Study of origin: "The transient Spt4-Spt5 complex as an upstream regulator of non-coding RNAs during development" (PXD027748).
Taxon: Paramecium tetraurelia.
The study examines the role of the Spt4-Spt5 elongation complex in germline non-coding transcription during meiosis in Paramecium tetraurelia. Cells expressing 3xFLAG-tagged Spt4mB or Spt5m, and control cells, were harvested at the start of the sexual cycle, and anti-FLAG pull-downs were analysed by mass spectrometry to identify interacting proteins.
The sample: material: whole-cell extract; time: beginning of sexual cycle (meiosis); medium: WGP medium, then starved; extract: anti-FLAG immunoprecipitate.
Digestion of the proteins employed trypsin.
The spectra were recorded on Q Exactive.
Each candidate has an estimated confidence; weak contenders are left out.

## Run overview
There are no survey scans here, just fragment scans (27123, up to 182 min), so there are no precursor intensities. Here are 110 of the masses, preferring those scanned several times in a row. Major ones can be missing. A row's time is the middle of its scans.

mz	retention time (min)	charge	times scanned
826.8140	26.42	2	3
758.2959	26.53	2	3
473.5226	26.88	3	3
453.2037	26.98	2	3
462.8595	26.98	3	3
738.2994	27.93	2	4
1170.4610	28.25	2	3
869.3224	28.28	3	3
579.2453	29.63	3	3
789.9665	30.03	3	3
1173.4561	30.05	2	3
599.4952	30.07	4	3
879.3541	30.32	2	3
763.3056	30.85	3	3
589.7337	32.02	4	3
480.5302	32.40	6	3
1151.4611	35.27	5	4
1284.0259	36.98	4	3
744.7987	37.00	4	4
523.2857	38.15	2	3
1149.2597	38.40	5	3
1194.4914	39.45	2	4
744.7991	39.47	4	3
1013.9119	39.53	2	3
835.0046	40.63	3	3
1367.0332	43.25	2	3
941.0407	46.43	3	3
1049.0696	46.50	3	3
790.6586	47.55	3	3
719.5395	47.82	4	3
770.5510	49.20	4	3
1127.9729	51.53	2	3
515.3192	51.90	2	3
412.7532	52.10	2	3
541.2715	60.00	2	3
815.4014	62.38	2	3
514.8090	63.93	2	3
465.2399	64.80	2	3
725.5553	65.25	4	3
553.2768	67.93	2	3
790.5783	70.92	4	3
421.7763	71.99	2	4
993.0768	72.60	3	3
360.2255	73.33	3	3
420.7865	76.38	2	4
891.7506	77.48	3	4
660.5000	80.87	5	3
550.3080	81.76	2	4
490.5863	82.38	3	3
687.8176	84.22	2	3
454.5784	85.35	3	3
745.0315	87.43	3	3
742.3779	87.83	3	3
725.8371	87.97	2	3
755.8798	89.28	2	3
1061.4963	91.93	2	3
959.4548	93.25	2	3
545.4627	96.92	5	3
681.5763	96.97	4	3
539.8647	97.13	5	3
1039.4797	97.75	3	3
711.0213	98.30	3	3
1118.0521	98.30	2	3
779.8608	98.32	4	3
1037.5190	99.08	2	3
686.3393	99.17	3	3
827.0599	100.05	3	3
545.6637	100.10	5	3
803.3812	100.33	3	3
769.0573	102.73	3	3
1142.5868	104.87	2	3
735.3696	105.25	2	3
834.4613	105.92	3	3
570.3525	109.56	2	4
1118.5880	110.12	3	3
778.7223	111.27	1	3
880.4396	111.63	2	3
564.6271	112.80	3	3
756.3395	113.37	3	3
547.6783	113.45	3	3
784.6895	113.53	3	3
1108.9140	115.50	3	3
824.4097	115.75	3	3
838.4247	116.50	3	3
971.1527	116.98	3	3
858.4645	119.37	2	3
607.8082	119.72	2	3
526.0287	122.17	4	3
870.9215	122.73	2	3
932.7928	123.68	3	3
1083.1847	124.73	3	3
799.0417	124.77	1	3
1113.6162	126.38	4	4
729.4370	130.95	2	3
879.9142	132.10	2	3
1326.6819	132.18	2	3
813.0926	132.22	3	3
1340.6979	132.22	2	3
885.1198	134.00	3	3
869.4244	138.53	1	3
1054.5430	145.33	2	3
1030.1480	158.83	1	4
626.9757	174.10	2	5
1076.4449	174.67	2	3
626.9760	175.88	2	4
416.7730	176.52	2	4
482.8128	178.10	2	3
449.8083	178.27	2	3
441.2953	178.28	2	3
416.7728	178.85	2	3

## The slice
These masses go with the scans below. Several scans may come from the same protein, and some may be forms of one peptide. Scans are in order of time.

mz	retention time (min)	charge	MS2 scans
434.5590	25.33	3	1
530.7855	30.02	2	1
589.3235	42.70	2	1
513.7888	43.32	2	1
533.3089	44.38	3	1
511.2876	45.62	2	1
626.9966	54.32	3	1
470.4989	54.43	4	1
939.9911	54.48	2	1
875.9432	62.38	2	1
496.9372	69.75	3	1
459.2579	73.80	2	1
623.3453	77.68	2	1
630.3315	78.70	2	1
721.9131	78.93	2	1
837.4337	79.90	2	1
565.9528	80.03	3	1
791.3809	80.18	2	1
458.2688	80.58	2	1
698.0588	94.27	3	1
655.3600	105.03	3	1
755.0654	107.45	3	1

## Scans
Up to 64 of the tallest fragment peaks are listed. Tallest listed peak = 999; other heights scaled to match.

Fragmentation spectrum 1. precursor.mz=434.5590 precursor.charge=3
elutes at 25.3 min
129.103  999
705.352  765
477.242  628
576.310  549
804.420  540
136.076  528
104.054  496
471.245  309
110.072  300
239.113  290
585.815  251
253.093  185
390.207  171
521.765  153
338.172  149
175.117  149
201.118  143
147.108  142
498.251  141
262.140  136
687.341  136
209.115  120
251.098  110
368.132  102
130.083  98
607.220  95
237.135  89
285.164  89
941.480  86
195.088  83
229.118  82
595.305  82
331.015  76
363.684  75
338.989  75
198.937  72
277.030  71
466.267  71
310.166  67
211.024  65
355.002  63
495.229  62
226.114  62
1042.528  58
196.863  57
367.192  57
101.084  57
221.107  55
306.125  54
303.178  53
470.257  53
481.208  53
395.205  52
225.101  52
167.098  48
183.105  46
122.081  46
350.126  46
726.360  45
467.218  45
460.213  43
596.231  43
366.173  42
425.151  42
Fragment assignments:
imm M: 104.054
imm H: 110.072
y1: 175.117
int. VE: 229.118
int. HV: 237.135
int. TH: 239.113
y2-H2O: 285.164
y2: 303.178
b6++: 363.684
y3: 390.207
y4-NH3: 460.213
a4: 470.257
y8++: 471.245
y4: 477.242
b4: 498.251
y9++: 521.765
y5: 576.310
y10++: 585.815
y6-H2O: 687.341
y6: 705.352
b6: 726.360
y7: 804.420
y8: 941.480
y9: 1042.528
Top candidate: MKTHVEVSSQR - 99%
Source protein: KOW domain-containing protein (GSPATT00001398001, A0CWM8)

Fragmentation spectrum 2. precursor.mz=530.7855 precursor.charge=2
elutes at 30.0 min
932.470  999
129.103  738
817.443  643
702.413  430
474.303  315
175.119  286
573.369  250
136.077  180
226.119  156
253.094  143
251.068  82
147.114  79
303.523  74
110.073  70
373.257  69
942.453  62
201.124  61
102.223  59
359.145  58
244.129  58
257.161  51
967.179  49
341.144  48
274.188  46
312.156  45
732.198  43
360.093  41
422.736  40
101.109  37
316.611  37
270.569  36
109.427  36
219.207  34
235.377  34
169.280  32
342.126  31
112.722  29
Fragment assignments:
a1: 101.109
y1: 175.119
int. VT: 201.124
b2-H2O: 226.119
b2: 244.129
y2-NH3: 257.161
y2: 274.188
b3-H2O: 341.144
b3-NH3: 342.126
y3: 373.257
y4: 474.303
y5: 573.369
y6: 702.413
y7: 817.443
y8: 932.470
Top candidate: KDDEVTVVR - 99%
Source protein: KOW domain-containing protein (GSPATT00001398001, A0CWM8)

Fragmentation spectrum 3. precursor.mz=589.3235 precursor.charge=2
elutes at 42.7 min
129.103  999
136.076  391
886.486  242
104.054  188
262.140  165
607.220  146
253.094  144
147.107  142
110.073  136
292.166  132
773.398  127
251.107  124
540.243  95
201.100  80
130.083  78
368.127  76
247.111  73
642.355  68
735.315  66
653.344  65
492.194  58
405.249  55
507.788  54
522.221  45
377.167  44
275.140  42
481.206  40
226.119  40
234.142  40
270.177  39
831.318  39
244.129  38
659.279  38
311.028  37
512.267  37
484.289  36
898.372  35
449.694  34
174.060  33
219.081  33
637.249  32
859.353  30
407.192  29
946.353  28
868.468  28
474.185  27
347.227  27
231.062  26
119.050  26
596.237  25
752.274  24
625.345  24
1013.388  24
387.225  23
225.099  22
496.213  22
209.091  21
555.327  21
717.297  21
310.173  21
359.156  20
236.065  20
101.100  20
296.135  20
Fragment assignments:
imm M: 104.054
imm H: 110.073
y1-H2O: 129.103
imm Y: 136.076
y2: 234.142
b2-NH3: 275.140
b2: 292.166
int. SAH: 296.135
y3: 347.227
b3: 405.249
y4: 484.289
y9++: 507.788
y5: 555.327
y6: 642.355
y7: 773.398
y8-H2O: 868.468
y8: 886.486
Top candidate: YKLMSAHLSK - 99%
Source protein: KOW domain-containing protein (GSPATT00001398001, A0CWM8)

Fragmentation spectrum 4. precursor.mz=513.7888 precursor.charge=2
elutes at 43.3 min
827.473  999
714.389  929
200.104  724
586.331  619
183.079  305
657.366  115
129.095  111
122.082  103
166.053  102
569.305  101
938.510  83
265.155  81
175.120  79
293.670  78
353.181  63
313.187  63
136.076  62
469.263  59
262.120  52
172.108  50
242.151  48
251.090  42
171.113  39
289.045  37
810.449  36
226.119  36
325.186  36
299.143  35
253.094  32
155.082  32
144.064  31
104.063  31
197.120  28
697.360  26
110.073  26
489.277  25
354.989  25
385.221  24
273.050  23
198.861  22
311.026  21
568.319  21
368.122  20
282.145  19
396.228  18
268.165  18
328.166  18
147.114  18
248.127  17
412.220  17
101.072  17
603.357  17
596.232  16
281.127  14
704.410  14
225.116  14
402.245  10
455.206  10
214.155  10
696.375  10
Fragment assignments:
imm Q: 101.072
int. LG: 171.113
a2: 172.108
y1: 175.120
b2-NH3: 183.079
b2: 200.104
int. QL-CO: 214.155
int. GAP: 226.119
int. QL: 242.151
y5++: 293.670
b3: 313.187
b4-NH3: 353.181
y3-NH3: 385.221
y3: 402.245
int. PSNL: 412.220
y9-H2O++: 469.263
y4: 489.277
y5-H2O: 568.319
y5-NH3: 569.305
y5: 586.331
y6: 657.366
y7-H2O: 696.375
y7-NH3: 697.360
y7: 714.389
y8-NH3: 810.449
y8: 827.473
y9-NH3: 938.510
Top candidate: AQLGAPSNLR - 70%; else AQLGAPSNIR - 25%
These differ only by I and L, which have the same mass.
Source protein: KOW domain-containing protein (GSPATT00001398001, A0CWM8)

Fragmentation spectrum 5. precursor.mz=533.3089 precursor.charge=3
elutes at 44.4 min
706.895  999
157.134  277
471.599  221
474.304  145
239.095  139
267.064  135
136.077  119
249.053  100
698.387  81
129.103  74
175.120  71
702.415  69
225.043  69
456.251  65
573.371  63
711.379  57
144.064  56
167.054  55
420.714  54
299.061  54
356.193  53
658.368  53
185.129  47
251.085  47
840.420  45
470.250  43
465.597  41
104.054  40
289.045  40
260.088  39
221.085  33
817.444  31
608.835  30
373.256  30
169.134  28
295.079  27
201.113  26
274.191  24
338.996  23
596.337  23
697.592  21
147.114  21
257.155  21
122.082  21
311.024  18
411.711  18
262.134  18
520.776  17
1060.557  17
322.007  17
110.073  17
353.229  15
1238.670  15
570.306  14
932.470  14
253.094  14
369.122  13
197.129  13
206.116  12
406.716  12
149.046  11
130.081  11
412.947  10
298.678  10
Fragment assignments:
a2: 157.134
int. PV-CO: 169.134
y1: 175.120
b2: 185.129
int. PV: 197.129
y2: 274.191
int. PVR: 353.229
y3: 373.256
y12+++: 471.599
y4: 474.304
y5: 573.371
y10++: 608.835
y11++: 658.368
y12-NH3++: 698.387
y6: 702.415
y12++: 706.895
int. PVRKDD: 711.379
y7: 817.444
y8: 932.470
y9: 1060.557
Top candidate: ALPVRKDDEVTVVR isolated at M+1 - 99%
Source protein: KOW domain-containing protein (GSPATT00001398001, A0CWM8)

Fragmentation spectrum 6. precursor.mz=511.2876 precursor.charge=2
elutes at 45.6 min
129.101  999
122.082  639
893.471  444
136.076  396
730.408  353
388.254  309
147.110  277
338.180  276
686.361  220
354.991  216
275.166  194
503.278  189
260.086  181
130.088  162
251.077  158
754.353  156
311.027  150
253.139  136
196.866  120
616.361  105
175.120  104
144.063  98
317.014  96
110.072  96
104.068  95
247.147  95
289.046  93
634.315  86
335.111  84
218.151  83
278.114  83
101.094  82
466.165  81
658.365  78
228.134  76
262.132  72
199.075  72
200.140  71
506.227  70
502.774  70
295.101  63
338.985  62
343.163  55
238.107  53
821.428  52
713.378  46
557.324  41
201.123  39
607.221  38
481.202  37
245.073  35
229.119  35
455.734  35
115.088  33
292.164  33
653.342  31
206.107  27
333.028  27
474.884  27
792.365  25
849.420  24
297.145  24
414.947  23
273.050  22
Fragment assignments:
y1-H2O: 129.101
y1-NH3: 130.088
imm Y: 136.076
y1: 147.110
y2-H2O: 200.140
y2-NH3: 201.123
y2: 218.151
b2: 292.164
int. NID: 343.163
y4: 388.254
precursor-NH3++: 502.774
y5: 503.278
y6: 616.361
b5: 634.315
y7-NH3: 713.378
y7: 730.408
y8: 893.471
Top candidate: KYNIDLGAK - 99%
Source protein: 40S ribosomal protein S8 (GSPATT00009374001, A0CQF9)

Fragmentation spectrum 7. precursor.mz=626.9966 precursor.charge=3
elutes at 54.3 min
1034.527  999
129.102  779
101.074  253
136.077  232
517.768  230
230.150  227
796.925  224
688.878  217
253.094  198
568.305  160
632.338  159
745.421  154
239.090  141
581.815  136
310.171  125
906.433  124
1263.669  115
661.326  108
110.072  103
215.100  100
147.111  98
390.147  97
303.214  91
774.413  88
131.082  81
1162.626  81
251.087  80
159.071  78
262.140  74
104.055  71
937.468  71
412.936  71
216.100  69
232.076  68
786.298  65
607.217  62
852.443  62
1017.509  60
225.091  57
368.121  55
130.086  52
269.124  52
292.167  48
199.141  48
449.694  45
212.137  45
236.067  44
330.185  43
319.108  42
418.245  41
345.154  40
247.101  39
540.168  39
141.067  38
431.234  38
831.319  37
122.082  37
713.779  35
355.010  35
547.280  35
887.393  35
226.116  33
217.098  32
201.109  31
Fragment assignments:
y1-H2O: 129.102
y1-NH3: 130.086
a2: 131.082
imm Y: 136.077
b2-H2O: 141.067
y1: 147.111
y3-NH3++: 201.109
int. TK-H2O: 212.137
int. TK: 230.150
int. QC: 232.076
b3-H2O: 269.124
y2: 303.214
int. SQC: 319.108
int. CII: 330.185
b4: 390.147
y3: 418.245
int. CIIT: 431.234
y8++: 517.768
y4: 547.280
y9++: 581.815
y10++: 632.338
y5: 661.326
y11++: 688.878
y12++: 745.421
y6: 774.413
y13++: 796.925
y14-NH3++: 852.443
y7: 937.468
y8-NH3: 1017.509
y8: 1034.527
y9: 1162.626
y10: 1263.669
Top candidate: ASQCIITKPYLNEDRK - 99%
Source protein: KOW domain-containing protein (GSPATT00001398001, A0CWM8)

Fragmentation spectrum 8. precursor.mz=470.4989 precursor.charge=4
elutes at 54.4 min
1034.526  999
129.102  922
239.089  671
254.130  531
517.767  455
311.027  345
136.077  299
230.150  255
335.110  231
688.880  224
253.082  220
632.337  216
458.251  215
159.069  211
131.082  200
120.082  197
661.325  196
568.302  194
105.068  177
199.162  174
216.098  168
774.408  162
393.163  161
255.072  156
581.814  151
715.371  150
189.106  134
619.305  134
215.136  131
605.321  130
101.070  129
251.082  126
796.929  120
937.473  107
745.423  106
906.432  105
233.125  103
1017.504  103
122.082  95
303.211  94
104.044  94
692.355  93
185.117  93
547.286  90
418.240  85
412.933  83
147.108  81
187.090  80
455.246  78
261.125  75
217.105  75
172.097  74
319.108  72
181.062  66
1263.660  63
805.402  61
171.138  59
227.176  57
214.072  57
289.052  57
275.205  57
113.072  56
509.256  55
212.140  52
The same neutral mass as scan 7, in a different charge state and at about the same time. Shared peaks include scan 7's y8, y8++, y9++, y10, y10++, y11++, y12++ and y13++.
Fragment assignments:
imm Q: 101.070
y1-H2O: 129.102
a2: 131.082
imm Y: 136.077
y2: 303.211
int. SQC: 319.108
y3: 418.240
y8-NH3++: 509.256
y8++: 517.767
y4: 547.286
y9++: 581.814
y10++: 632.337
y5: 661.325
y11++: 688.880
y12++: 745.423
y6: 774.408
y13++: 796.929
y7: 937.473
y8-NH3: 1017.504
y8: 1034.526
y10: 1263.660
Top candidate: ASQCIITKPYLNEDRK - 99%
Source protein: KOW domain-containing protein (GSPATT00001398001, A0CWM8)

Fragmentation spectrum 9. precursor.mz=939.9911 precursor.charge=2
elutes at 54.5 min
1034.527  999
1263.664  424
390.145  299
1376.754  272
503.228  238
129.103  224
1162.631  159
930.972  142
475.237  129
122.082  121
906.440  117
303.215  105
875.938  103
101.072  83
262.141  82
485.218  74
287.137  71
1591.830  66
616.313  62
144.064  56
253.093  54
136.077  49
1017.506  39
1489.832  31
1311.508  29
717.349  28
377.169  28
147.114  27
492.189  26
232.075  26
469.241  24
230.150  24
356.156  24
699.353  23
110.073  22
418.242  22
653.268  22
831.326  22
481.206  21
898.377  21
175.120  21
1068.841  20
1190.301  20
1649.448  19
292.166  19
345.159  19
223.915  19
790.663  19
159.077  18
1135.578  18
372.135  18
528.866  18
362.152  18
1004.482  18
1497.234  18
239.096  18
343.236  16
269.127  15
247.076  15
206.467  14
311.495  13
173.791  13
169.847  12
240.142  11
Same neutral mass as scan 7, at another charge and at about the same time. Shared peaks include that scan's b4, y1, y2, y3, y8, y9 and y10.
Fragment assignments:
imm Q: 101.072
y1-H2O: 129.103
imm Y: 136.077
y1: 147.114
b2: 159.077
int. TK: 230.150
int. QC: 232.075
b3-H2O: 269.127
b3: 287.137
y2: 303.215
int. ITK: 343.236
int. QCI: 345.159
a4: 362.152
b4-H2O: 372.135
b4: 390.145
y3: 418.242
a5: 475.237
b5-H2O: 485.218
b5: 503.228
b6: 616.313
b7-H2O: 699.353
b7: 717.349
precursor-H2O++: 930.972
y8-NH3: 1017.506
y8: 1034.527
y9: 1162.631
y10: 1263.664
y11: 1376.754
y12: 1489.832
Top candidate: ASQCIITKPYLNEDRK - 99%
Source protein: KOW domain-containing protein (GSPATT00001398001, A0CWM8)

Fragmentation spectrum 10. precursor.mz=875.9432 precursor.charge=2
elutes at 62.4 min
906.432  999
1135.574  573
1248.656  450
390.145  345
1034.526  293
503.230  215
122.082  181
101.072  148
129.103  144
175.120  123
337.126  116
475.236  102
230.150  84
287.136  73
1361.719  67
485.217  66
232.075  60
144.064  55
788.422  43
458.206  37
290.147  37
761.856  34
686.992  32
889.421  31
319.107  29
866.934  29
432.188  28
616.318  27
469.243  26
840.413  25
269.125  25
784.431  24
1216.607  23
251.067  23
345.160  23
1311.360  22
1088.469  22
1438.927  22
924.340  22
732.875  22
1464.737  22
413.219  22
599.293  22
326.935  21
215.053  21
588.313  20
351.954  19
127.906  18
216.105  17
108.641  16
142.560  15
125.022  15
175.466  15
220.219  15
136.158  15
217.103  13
Relative to scan 8, the neutral mass is about 128.09 Da lighter. Shifted by that mass, divided by the ion's charge: scan 8's y2 to 175.120 (y1 here), y3 to 290.147 (y2 here), y8 to 906.432 (y7 here), y10 to 1135.574 (y9 here), y13++ to 732.875 (y12++ here).
Fragment assignments:
imm Q: 101.072
y1: 175.120
int. CI: 217.103
int. TK: 230.150
int. QC: 232.075
b3-H2O: 269.125
b3: 287.136
y2: 290.147
int. SQC: 319.107
int. QCI: 345.160
b4: 390.145
int. SQCI: 432.188
a5: 475.236
b5-H2O: 485.217
b5: 503.230
a6: 588.313
b6-NH3: 599.293
b6: 616.318
y12++: 732.875
y14++: 840.413
precursor-H2O++: 866.934
y7-NH3: 889.421
y7: 906.432
y8: 1034.526
y9: 1135.574
y10: 1248.656
y11: 1361.719
y12: 1464.737
Top candidate: ASQCIITKPYLNEDR - 99%
Source protein: KOW domain-containing protein (GSPATT00001398001, A0CWM8)

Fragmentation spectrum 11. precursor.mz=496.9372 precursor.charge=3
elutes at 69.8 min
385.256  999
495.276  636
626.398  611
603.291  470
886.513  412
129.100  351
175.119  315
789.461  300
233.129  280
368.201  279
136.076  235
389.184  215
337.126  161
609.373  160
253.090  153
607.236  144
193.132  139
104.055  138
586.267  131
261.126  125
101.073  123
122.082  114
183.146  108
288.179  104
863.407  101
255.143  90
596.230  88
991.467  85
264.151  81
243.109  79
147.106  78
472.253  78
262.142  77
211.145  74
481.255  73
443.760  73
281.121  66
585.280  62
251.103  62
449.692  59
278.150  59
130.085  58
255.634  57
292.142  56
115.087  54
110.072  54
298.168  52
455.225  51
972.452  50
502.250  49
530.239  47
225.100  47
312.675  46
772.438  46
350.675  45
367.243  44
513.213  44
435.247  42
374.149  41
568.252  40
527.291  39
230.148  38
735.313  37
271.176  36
Fragment assignments:
imm Y: 136.076
y1: 175.119
y3++: 193.132
int. IP: 211.145
b2: 230.148
int. PY-CO: 233.129
int. ANG: 243.109
int. PY: 261.126
y2-NH3: 271.176
b7++: 350.675
y3-H2O: 367.243
int. ANGM: 374.149
y3: 385.256
int. PYQ: 389.184
y7-NH3++: 435.247
y7++: 443.760
b5-NH3: 455.225
b5: 472.253
b6-H2O: 585.280
b6-NH3: 586.267
b6: 603.291
y5-NH3: 609.373
y5: 626.398
y6-NH3: 772.438
y6: 789.461
b8: 863.407
y7: 886.513
b9: 991.467
Top candidate: TKANGMPYQIPIR - 98%
Source protein: KOW domain-containing protein (GSPATT00001398001, A0CWM8)

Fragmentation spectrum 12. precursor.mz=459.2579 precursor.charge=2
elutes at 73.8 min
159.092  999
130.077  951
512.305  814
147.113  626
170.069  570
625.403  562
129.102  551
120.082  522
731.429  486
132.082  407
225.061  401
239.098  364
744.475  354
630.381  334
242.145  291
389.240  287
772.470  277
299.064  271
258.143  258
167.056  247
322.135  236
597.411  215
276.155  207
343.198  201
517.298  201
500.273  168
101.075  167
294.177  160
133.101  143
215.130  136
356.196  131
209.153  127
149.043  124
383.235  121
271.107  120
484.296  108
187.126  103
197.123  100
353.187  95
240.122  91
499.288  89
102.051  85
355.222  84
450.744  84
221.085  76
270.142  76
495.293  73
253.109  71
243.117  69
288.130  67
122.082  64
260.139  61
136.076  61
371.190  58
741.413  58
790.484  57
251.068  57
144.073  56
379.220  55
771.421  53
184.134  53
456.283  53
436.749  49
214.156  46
Fragment assignments:
y1-H2O: 129.102
y1: 147.113
imm W: 159.092
y2-H2O: 258.143
a2: 260.139
y2: 276.155
b2: 288.130
int. TIQ: 343.198
int. QIE: 371.190
y3: 389.240
precursor-NH3++: 450.744
int. TIQI: 456.283
y4-H2O: 499.288
y4-NH3: 500.273
y4: 517.298
y5: 630.381
y6: 731.429
Top candidate: WTIQIEK - 99%
Source protein: a variant or close relative of KOW domain-containing protein (GSPATT00001398001, A0CWM8)

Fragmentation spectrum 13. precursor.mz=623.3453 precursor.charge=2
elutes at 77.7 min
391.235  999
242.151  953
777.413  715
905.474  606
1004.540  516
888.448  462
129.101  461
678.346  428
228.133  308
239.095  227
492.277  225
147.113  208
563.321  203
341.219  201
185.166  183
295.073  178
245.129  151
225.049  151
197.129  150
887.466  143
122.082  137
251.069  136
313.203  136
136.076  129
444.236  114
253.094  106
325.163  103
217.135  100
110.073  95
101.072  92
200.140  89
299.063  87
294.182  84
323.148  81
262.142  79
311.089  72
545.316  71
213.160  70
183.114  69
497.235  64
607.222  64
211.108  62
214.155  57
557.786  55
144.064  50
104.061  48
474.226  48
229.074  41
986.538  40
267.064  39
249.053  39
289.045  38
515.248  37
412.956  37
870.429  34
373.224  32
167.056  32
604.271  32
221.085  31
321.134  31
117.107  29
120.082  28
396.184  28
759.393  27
Fragment assignments:
a2: 101.072
imm F: 120.082
y1: 147.113
int. IV-CO: 185.166
int. VQ-CO: 200.140
int. IV: 213.160
a3: 214.155
int. PF-CO: 217.135
int. VQ: 228.133
b3: 242.151
int. PF: 245.129
y2: 294.182
b4: 341.219
y3-H2O: 373.224
y3: 391.235
y8-H2O++: 444.236
y4: 492.277
y5-H2O: 545.316
y5: 563.321
y6: 678.346
y7: 777.413
y8-H2O: 887.466
y8-NH3: 888.448
y8: 905.474
y9-H2O: 986.538
y9: 1004.540
Top candidate: GAIVQVDATPFK - 99%
Source protein: 40S ribosomal protein S8 (GSPATT00009374001, A0CQF9)

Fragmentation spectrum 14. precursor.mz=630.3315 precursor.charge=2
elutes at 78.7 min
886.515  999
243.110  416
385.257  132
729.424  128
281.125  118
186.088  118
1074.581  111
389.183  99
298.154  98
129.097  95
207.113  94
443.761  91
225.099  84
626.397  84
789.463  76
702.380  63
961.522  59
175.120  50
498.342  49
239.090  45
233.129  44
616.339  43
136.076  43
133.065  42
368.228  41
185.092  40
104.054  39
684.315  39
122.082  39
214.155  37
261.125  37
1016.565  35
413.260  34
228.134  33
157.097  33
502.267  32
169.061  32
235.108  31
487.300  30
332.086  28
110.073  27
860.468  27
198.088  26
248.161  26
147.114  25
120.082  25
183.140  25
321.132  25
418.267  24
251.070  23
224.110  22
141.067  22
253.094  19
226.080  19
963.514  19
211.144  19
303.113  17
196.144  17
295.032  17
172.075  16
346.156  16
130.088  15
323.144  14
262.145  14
Compared with scan 11, this peptide measures about 229.14 Da lighter. Shared peaks include scan 11's y1, y3, y5, y6, y7 and y7++. Moved by the same mass: that scan's b5 to 243.110 (b3 here).
Fragment assignments:
imm M: 104.054
imm Y: 136.076
b2-NH3: 169.061
y1: 175.120
b2: 186.088
int. IP: 211.144
b3-H2O: 225.099
b3-NH3: 226.080
int. PY-CO: 233.129
b3: 243.110
int. PY: 261.125
int. NGM: 303.113
y3-NH3: 368.228
y3: 385.257
int. PYQ: 389.183
y7++: 443.761
y4: 498.342
int. PYQI: 502.267
y5: 626.397
y6: 789.463
y7: 886.515
y9: 1074.581
Top candidate: ANGMPYQIPIR - 99%
Source protein: KOW domain-containing protein (GSPATT00001398001, A0CWM8)

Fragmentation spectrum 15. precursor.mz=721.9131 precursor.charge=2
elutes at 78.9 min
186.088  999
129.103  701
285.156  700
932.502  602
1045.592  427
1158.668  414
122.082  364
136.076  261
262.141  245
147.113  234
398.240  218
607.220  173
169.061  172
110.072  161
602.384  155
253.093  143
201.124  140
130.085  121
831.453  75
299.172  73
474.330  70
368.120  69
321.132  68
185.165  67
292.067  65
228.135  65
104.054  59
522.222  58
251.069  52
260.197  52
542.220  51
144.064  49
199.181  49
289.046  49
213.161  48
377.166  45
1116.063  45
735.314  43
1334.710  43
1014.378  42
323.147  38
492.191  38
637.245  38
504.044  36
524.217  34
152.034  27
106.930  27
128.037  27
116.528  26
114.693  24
Fragment assignments:
y1-H2O: 129.103
y1-NH3: 130.085
y1: 147.113
b2-NH3: 169.061
int. VL-CO: 185.165
b2: 186.088
int. VL: 213.161
int. QV: 228.135
y2: 260.197
b3: 285.156
b4: 398.240
y4: 474.330
y6: 602.384
y8: 831.453
y9: 932.502
y10: 1045.592
y11: 1158.668
Top candidate: GQVLITNDGATILK - 99%
Source protein: T-complex protein 1 subunit delta (GSPATT00015855001, A0DD79)

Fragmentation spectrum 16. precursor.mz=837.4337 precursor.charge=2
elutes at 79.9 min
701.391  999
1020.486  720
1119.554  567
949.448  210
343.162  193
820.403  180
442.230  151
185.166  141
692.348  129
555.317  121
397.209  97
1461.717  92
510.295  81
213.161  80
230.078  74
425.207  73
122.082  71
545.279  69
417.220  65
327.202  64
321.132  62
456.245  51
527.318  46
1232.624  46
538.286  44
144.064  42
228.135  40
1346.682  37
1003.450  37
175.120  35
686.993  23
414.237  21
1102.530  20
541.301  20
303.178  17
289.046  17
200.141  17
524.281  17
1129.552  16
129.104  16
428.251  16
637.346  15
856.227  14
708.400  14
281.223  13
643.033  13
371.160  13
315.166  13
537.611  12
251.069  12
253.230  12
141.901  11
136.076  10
Fragment assignments:
y1: 175.120
a2: 185.166
int. NL-CO: 200.141
b2: 213.161
int. NL: 228.135
int. DN: 230.078
y2: 303.178
int. NLV: 327.202
int. IDN: 343.162
a4: 414.237
y3: 417.220
b4-NH3: 425.207
b4: 442.230
int. IDNL: 456.245
a5: 527.318
b5-NH3: 538.286
y4: 545.279
b5: 555.317
b6-NH3: 637.346
y5: 692.348
b7-NH3: 708.400
y6: 820.403
y7: 949.448
y8-NH3: 1003.450
y8: 1020.486
y9-NH3: 1102.530
y9: 1119.554
y10: 1232.624
y11: 1346.682
y12: 1461.717
Top candidate: VIDNLVAEQFQNQR - 99%
Source protein: 40S ribosomal protein S8 (GSPATT00009374001, A0CQF9)

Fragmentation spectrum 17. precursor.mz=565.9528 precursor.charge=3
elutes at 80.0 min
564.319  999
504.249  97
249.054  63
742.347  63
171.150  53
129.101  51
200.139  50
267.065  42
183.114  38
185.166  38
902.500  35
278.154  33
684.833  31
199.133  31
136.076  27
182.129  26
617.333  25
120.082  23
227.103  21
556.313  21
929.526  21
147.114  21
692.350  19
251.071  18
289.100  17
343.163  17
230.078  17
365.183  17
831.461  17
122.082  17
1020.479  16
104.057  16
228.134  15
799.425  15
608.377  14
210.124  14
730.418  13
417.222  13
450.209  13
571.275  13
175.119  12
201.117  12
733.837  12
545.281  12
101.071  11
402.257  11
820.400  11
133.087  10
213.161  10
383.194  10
Fragment assignments:
imm Q: 101.071
imm F: 120.082
y1: 175.119
a2: 185.166
b2: 213.161
y3: 417.222
y4: 545.281
y9++: 571.275
y11++: 684.833
y5: 692.350
y12-NH3++: 733.837
y12++: 742.347
y6: 820.400
Top candidate: VIDNLVAEQFQNQR and a sodium ion in place of a proton (+21.982 Da), position not fixed by the fragments - 40%
Source protein: 40S ribosomal protein S8 (GSPATT00009374001, A0CQF9), if the peptide is right

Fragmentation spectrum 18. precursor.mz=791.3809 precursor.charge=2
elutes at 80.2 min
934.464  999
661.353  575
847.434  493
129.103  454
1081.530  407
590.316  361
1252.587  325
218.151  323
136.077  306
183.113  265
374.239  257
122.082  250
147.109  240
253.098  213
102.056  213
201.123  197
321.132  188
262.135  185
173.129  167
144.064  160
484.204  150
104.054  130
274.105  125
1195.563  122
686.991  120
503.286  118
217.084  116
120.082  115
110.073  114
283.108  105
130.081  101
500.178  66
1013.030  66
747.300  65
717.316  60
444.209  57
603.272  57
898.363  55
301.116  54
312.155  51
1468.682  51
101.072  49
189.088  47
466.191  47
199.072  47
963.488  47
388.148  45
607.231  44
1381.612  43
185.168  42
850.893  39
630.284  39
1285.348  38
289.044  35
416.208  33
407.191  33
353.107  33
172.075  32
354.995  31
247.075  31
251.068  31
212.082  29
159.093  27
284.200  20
Fragment assignments:
imm E: 102.056
imm F: 120.082
y1-H2O: 129.103
imm W: 159.093
a2: 173.129
b2-H2O: 183.113
int. SE-CO: 189.088
int. SE-H2O: 199.072
b2: 201.123
int. SE: 217.084
y2: 218.151
int. SEG: 274.105
int. EGN: 301.116
b3-H2O: 312.155
y4: 374.239
int. SEGN: 388.148
b5-NH3: 484.204
y5: 503.286
y6: 590.316
b6-H2O: 630.284
y7: 661.353
b7-H2O: 717.316
y8: 847.434
y9: 934.464
y10: 1081.530
y11: 1195.563
y12: 1252.587
y13: 1381.612
y14: 1468.682
Top candidate: LSEGNFSWASEGVAK - 99%
Source protein: 40S ribosomal protein S8 (GSPATT00009374001, A0CQF9)

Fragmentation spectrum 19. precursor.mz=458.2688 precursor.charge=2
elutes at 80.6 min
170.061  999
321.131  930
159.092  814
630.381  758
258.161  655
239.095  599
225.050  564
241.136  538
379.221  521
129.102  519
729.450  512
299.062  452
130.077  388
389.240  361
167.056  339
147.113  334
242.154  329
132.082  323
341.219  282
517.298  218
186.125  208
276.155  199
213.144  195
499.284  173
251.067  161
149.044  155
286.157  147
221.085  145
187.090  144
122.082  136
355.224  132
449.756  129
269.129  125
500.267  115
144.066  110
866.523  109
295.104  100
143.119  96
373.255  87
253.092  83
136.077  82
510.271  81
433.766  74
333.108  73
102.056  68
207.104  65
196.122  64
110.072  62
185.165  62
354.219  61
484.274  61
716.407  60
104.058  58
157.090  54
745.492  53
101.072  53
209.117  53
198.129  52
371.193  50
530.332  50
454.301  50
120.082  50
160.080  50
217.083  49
Fragment assignments:
imm Q: 101.072
imm E: 102.056
y1-H2O: 129.102
y1: 147.113
imm W: 159.092
a2: 258.161
y2: 276.155
b2: 286.157
int. VIQ: 341.219
int. QIE: 371.193
y3: 389.240
precursor-NH3++: 449.756
int. VIQI: 454.301
int. IQIE: 484.274
y4-H2O: 499.284
y4-NH3: 500.267
b4-NH3: 510.271
y4: 517.298
y5: 630.381
y6: 729.450
Top candidate: WVIQIEK - 98%
Source protein: KOW domain-containing protein (GSPATT00001398001, A0CWM8)

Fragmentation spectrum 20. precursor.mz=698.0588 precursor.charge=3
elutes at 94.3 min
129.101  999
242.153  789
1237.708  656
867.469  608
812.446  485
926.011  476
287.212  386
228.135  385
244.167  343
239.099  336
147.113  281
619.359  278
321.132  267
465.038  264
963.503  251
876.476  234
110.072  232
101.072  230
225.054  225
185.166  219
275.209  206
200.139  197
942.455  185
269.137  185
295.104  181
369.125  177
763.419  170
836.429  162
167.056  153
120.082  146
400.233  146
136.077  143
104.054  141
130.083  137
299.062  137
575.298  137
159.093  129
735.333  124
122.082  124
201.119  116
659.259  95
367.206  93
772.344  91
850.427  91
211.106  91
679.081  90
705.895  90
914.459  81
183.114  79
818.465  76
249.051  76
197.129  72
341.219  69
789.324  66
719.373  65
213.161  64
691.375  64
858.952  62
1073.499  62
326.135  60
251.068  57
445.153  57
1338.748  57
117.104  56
Compared with scan 13, the neutral mass is about 846.48 Da heavier. The peaks in common include that scan's b3, b4 and y1. Moved by the same mass: that scan's y3 to 1237.708 (y9 here), y4 to 1338.748 (y10 here).
Fragment assignments:
a2: 101.072
imm F: 120.082
y1-H2O: 129.101
imm Y: 136.077
y1: 147.113
imm W: 159.093
b3: 242.153
y2: 275.209
b4: 341.219
y9++: 619.359
y13++: 812.446
int. PFKQWY: 850.427
y14-H2O++: 867.469
y14++: 876.476
y15++: 926.011
y9: 1237.708
y10: 1338.748
Top candidate: GAIVQVDATPFKQWYLKK - 90%
Source protein: 40S ribosomal protein S8 (GSPATT00009374001, A0CQF9)

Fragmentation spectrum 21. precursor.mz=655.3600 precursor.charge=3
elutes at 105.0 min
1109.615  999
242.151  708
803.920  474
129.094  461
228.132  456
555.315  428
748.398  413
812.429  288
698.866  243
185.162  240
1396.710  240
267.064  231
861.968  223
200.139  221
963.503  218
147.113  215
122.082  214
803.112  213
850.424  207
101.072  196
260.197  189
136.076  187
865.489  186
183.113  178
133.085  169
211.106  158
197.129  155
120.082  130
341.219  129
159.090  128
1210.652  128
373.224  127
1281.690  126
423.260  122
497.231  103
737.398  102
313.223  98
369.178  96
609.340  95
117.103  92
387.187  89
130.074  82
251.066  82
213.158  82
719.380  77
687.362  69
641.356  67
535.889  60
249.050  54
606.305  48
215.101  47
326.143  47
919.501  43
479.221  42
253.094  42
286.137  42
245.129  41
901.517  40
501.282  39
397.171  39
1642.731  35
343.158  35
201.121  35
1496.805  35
Against scan 20, this peptide measures about 128.10 Da lighter. Shared peaks include scan 20's b3, b4 and y1. Moved by the same mass, divided by the ion's charge: that scan's y9 to 1109.615 (y8 here), y9++ to 555.315 (y8++ here), y10 to 1210.652 (y9 here), y13++ to 748.398 (y12++ here), y14++ to 812.429 (y13++ here).
Fragment assignments:
a2: 101.072
imm F: 120.082
imm Y: 136.076
y1: 147.113
imm W: 159.090
int. VQ-CO: 200.139
int. IV: 213.158
int. VD: 215.101
int. VQ: 228.132
b3: 242.151
int. PF: 245.129
y2: 260.197
int. VDA: 286.137
a4: 313.223
b4: 341.219
int. PFK: 373.224
int. VDAT: 387.187
y3: 423.260
int. PFKQ: 501.282
y8++: 555.315
int. KQWY: 606.305
y4: 609.340
y10++: 641.356
int. PFKQW: 687.362
y11++: 698.866
y5: 737.398
y12++: 748.398
y13-NH3++: 803.920
y13++: 812.429
int. PFKQWY: 850.424
y14++: 861.968
y6: 865.489
y8: 1109.615
y9: 1210.652
y10: 1281.690
y11: 1396.710
Top candidate: GAIVQVDATPFKQWYLK - 99%
Source protein: 40S ribosomal protein S8 (GSPATT00009374001, A0CQF9)

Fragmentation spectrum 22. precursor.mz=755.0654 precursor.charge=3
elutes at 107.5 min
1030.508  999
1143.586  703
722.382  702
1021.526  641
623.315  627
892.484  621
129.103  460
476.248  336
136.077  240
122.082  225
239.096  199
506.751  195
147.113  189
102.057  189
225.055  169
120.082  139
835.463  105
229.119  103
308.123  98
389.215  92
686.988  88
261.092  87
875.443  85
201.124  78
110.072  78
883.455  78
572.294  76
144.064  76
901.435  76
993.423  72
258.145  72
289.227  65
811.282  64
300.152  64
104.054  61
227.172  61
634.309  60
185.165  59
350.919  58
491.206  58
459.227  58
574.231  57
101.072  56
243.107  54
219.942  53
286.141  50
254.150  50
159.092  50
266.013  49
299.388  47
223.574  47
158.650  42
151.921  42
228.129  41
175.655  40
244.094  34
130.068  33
Fragment assignments:
imm F: 120.082
y1-H2O: 129.103
y1: 147.113
int. ID-CO: 201.124
int. ID: 229.119
int. NQ: 243.107
y2-NH3: 258.145
int. VEG: 286.141
int. EGI: 300.152
y3: 389.215
y4-NH3: 459.227
y4: 476.248
b10-H2O++: 506.751
b11++: 572.294
y5: 623.315
y6: 722.382
y7: 835.463
b9-H2O: 883.455
y8: 892.484
y9: 1021.526
b10: 1030.508
b11: 1143.586
Top candidate: KLGGTIDDTELVEGIVFSNQK - 99%
Source protein: T-complex protein 1 subunit delta (GSPATT00015855001, A0DD79)

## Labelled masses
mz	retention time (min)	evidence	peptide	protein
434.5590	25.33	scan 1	MKTHVEVSSQR	KOW domain-containing protein (A0CWM8)
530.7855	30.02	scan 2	KDDEVTVVR	KOW domain-containing protein (A0CWM8)
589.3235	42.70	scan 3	YKLMSAHLSK	KOW domain-containing protein (A0CWM8)
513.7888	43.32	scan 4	AQLGAPSNLR (I or L uncertain)	KOW domain-containing protein (A0CWM8)
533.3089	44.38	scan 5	ALPVRKDDEVTVVR isolated at M+1	KOW domain-containing protein (A0CWM8)
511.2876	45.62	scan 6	KYNIDLGAK	40S ribosomal protein S8 (A0CQF9)
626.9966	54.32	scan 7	ASQCIITKPYLNEDRK	KOW domain-containing protein (A0CWM8)
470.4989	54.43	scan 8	ASQCIITKPYLNEDRK	KOW domain-containing protein (A0CWM8)
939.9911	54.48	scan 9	ASQCIITKPYLNEDRK	KOW domain-containing protein (A0CWM8)
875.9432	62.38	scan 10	ASQCIITKPYLNEDR	KOW domain-containing protein (A0CWM8)
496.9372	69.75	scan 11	TKANGMPYQIPIR	KOW domain-containing protein (A0CWM8)
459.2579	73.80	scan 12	WTIQIEK	a variant or close relative of KOW domain-containing protein (A0CWM8)
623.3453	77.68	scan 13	GAIVQVDATPFK	40S ribosomal protein S8 (A0CQF9)
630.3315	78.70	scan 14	ANGMPYQIPIR	KOW domain-containing protein (A0CWM8)
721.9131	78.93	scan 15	GQVLITNDGATILK	T-complex protein 1 subunit delta (A0DD79)
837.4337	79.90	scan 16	VIDNLVAEQFQNQR	40S ribosomal protein S8 (A0CQF9)
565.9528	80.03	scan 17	VIDNLVAEQFQNQR plus a sodium ion in place of a proton (+21.982 Da), site not determined (only a guess)	40S ribosomal protein S8 (A0CQF9), if the peptide is right
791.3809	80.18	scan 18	LSEGNFSWASEGVAK	40S ribosomal protein S8 (A0CQF9)
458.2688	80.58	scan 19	WVIQIEK	KOW domain-containing protein (A0CWM8)
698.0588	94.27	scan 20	GAIVQVDATPFKQWYLKK	40S ribosomal protein S8 (A0CQF9)
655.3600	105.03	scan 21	GAIVQVDATPFKQWYLK	40S ribosomal protein S8 (A0CQF9)
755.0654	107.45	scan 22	KLGGTIDDTELVEGIVFSNQK	T-complex protein 1 subunit delta (A0DD79)

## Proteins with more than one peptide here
- Scans 1, 2, 3, 4, 5, 7, 8, 9, 10, 11, 12, 14 and 19: 11 peptides of KOW domain-containing protein (GSPATT00001398001, A0CWM8) or of its close relatives.
- Scans 6, 13, 16, 18, 20 and 21: 6 peptides of 40S ribosomal protein S8 (GSPATT00009374001, A0CQF9). These scans cover residues 62-76, 101-126 and 157-170 of its 207 residues. Scan 17 may belong here too.
- Scans 15 and 22: 2 peptides of T-complex protein 1 subunit delta (GSPATT00015855001, A0DD79). These scans cover residues 60-73 and 207-227 of its 706 residues.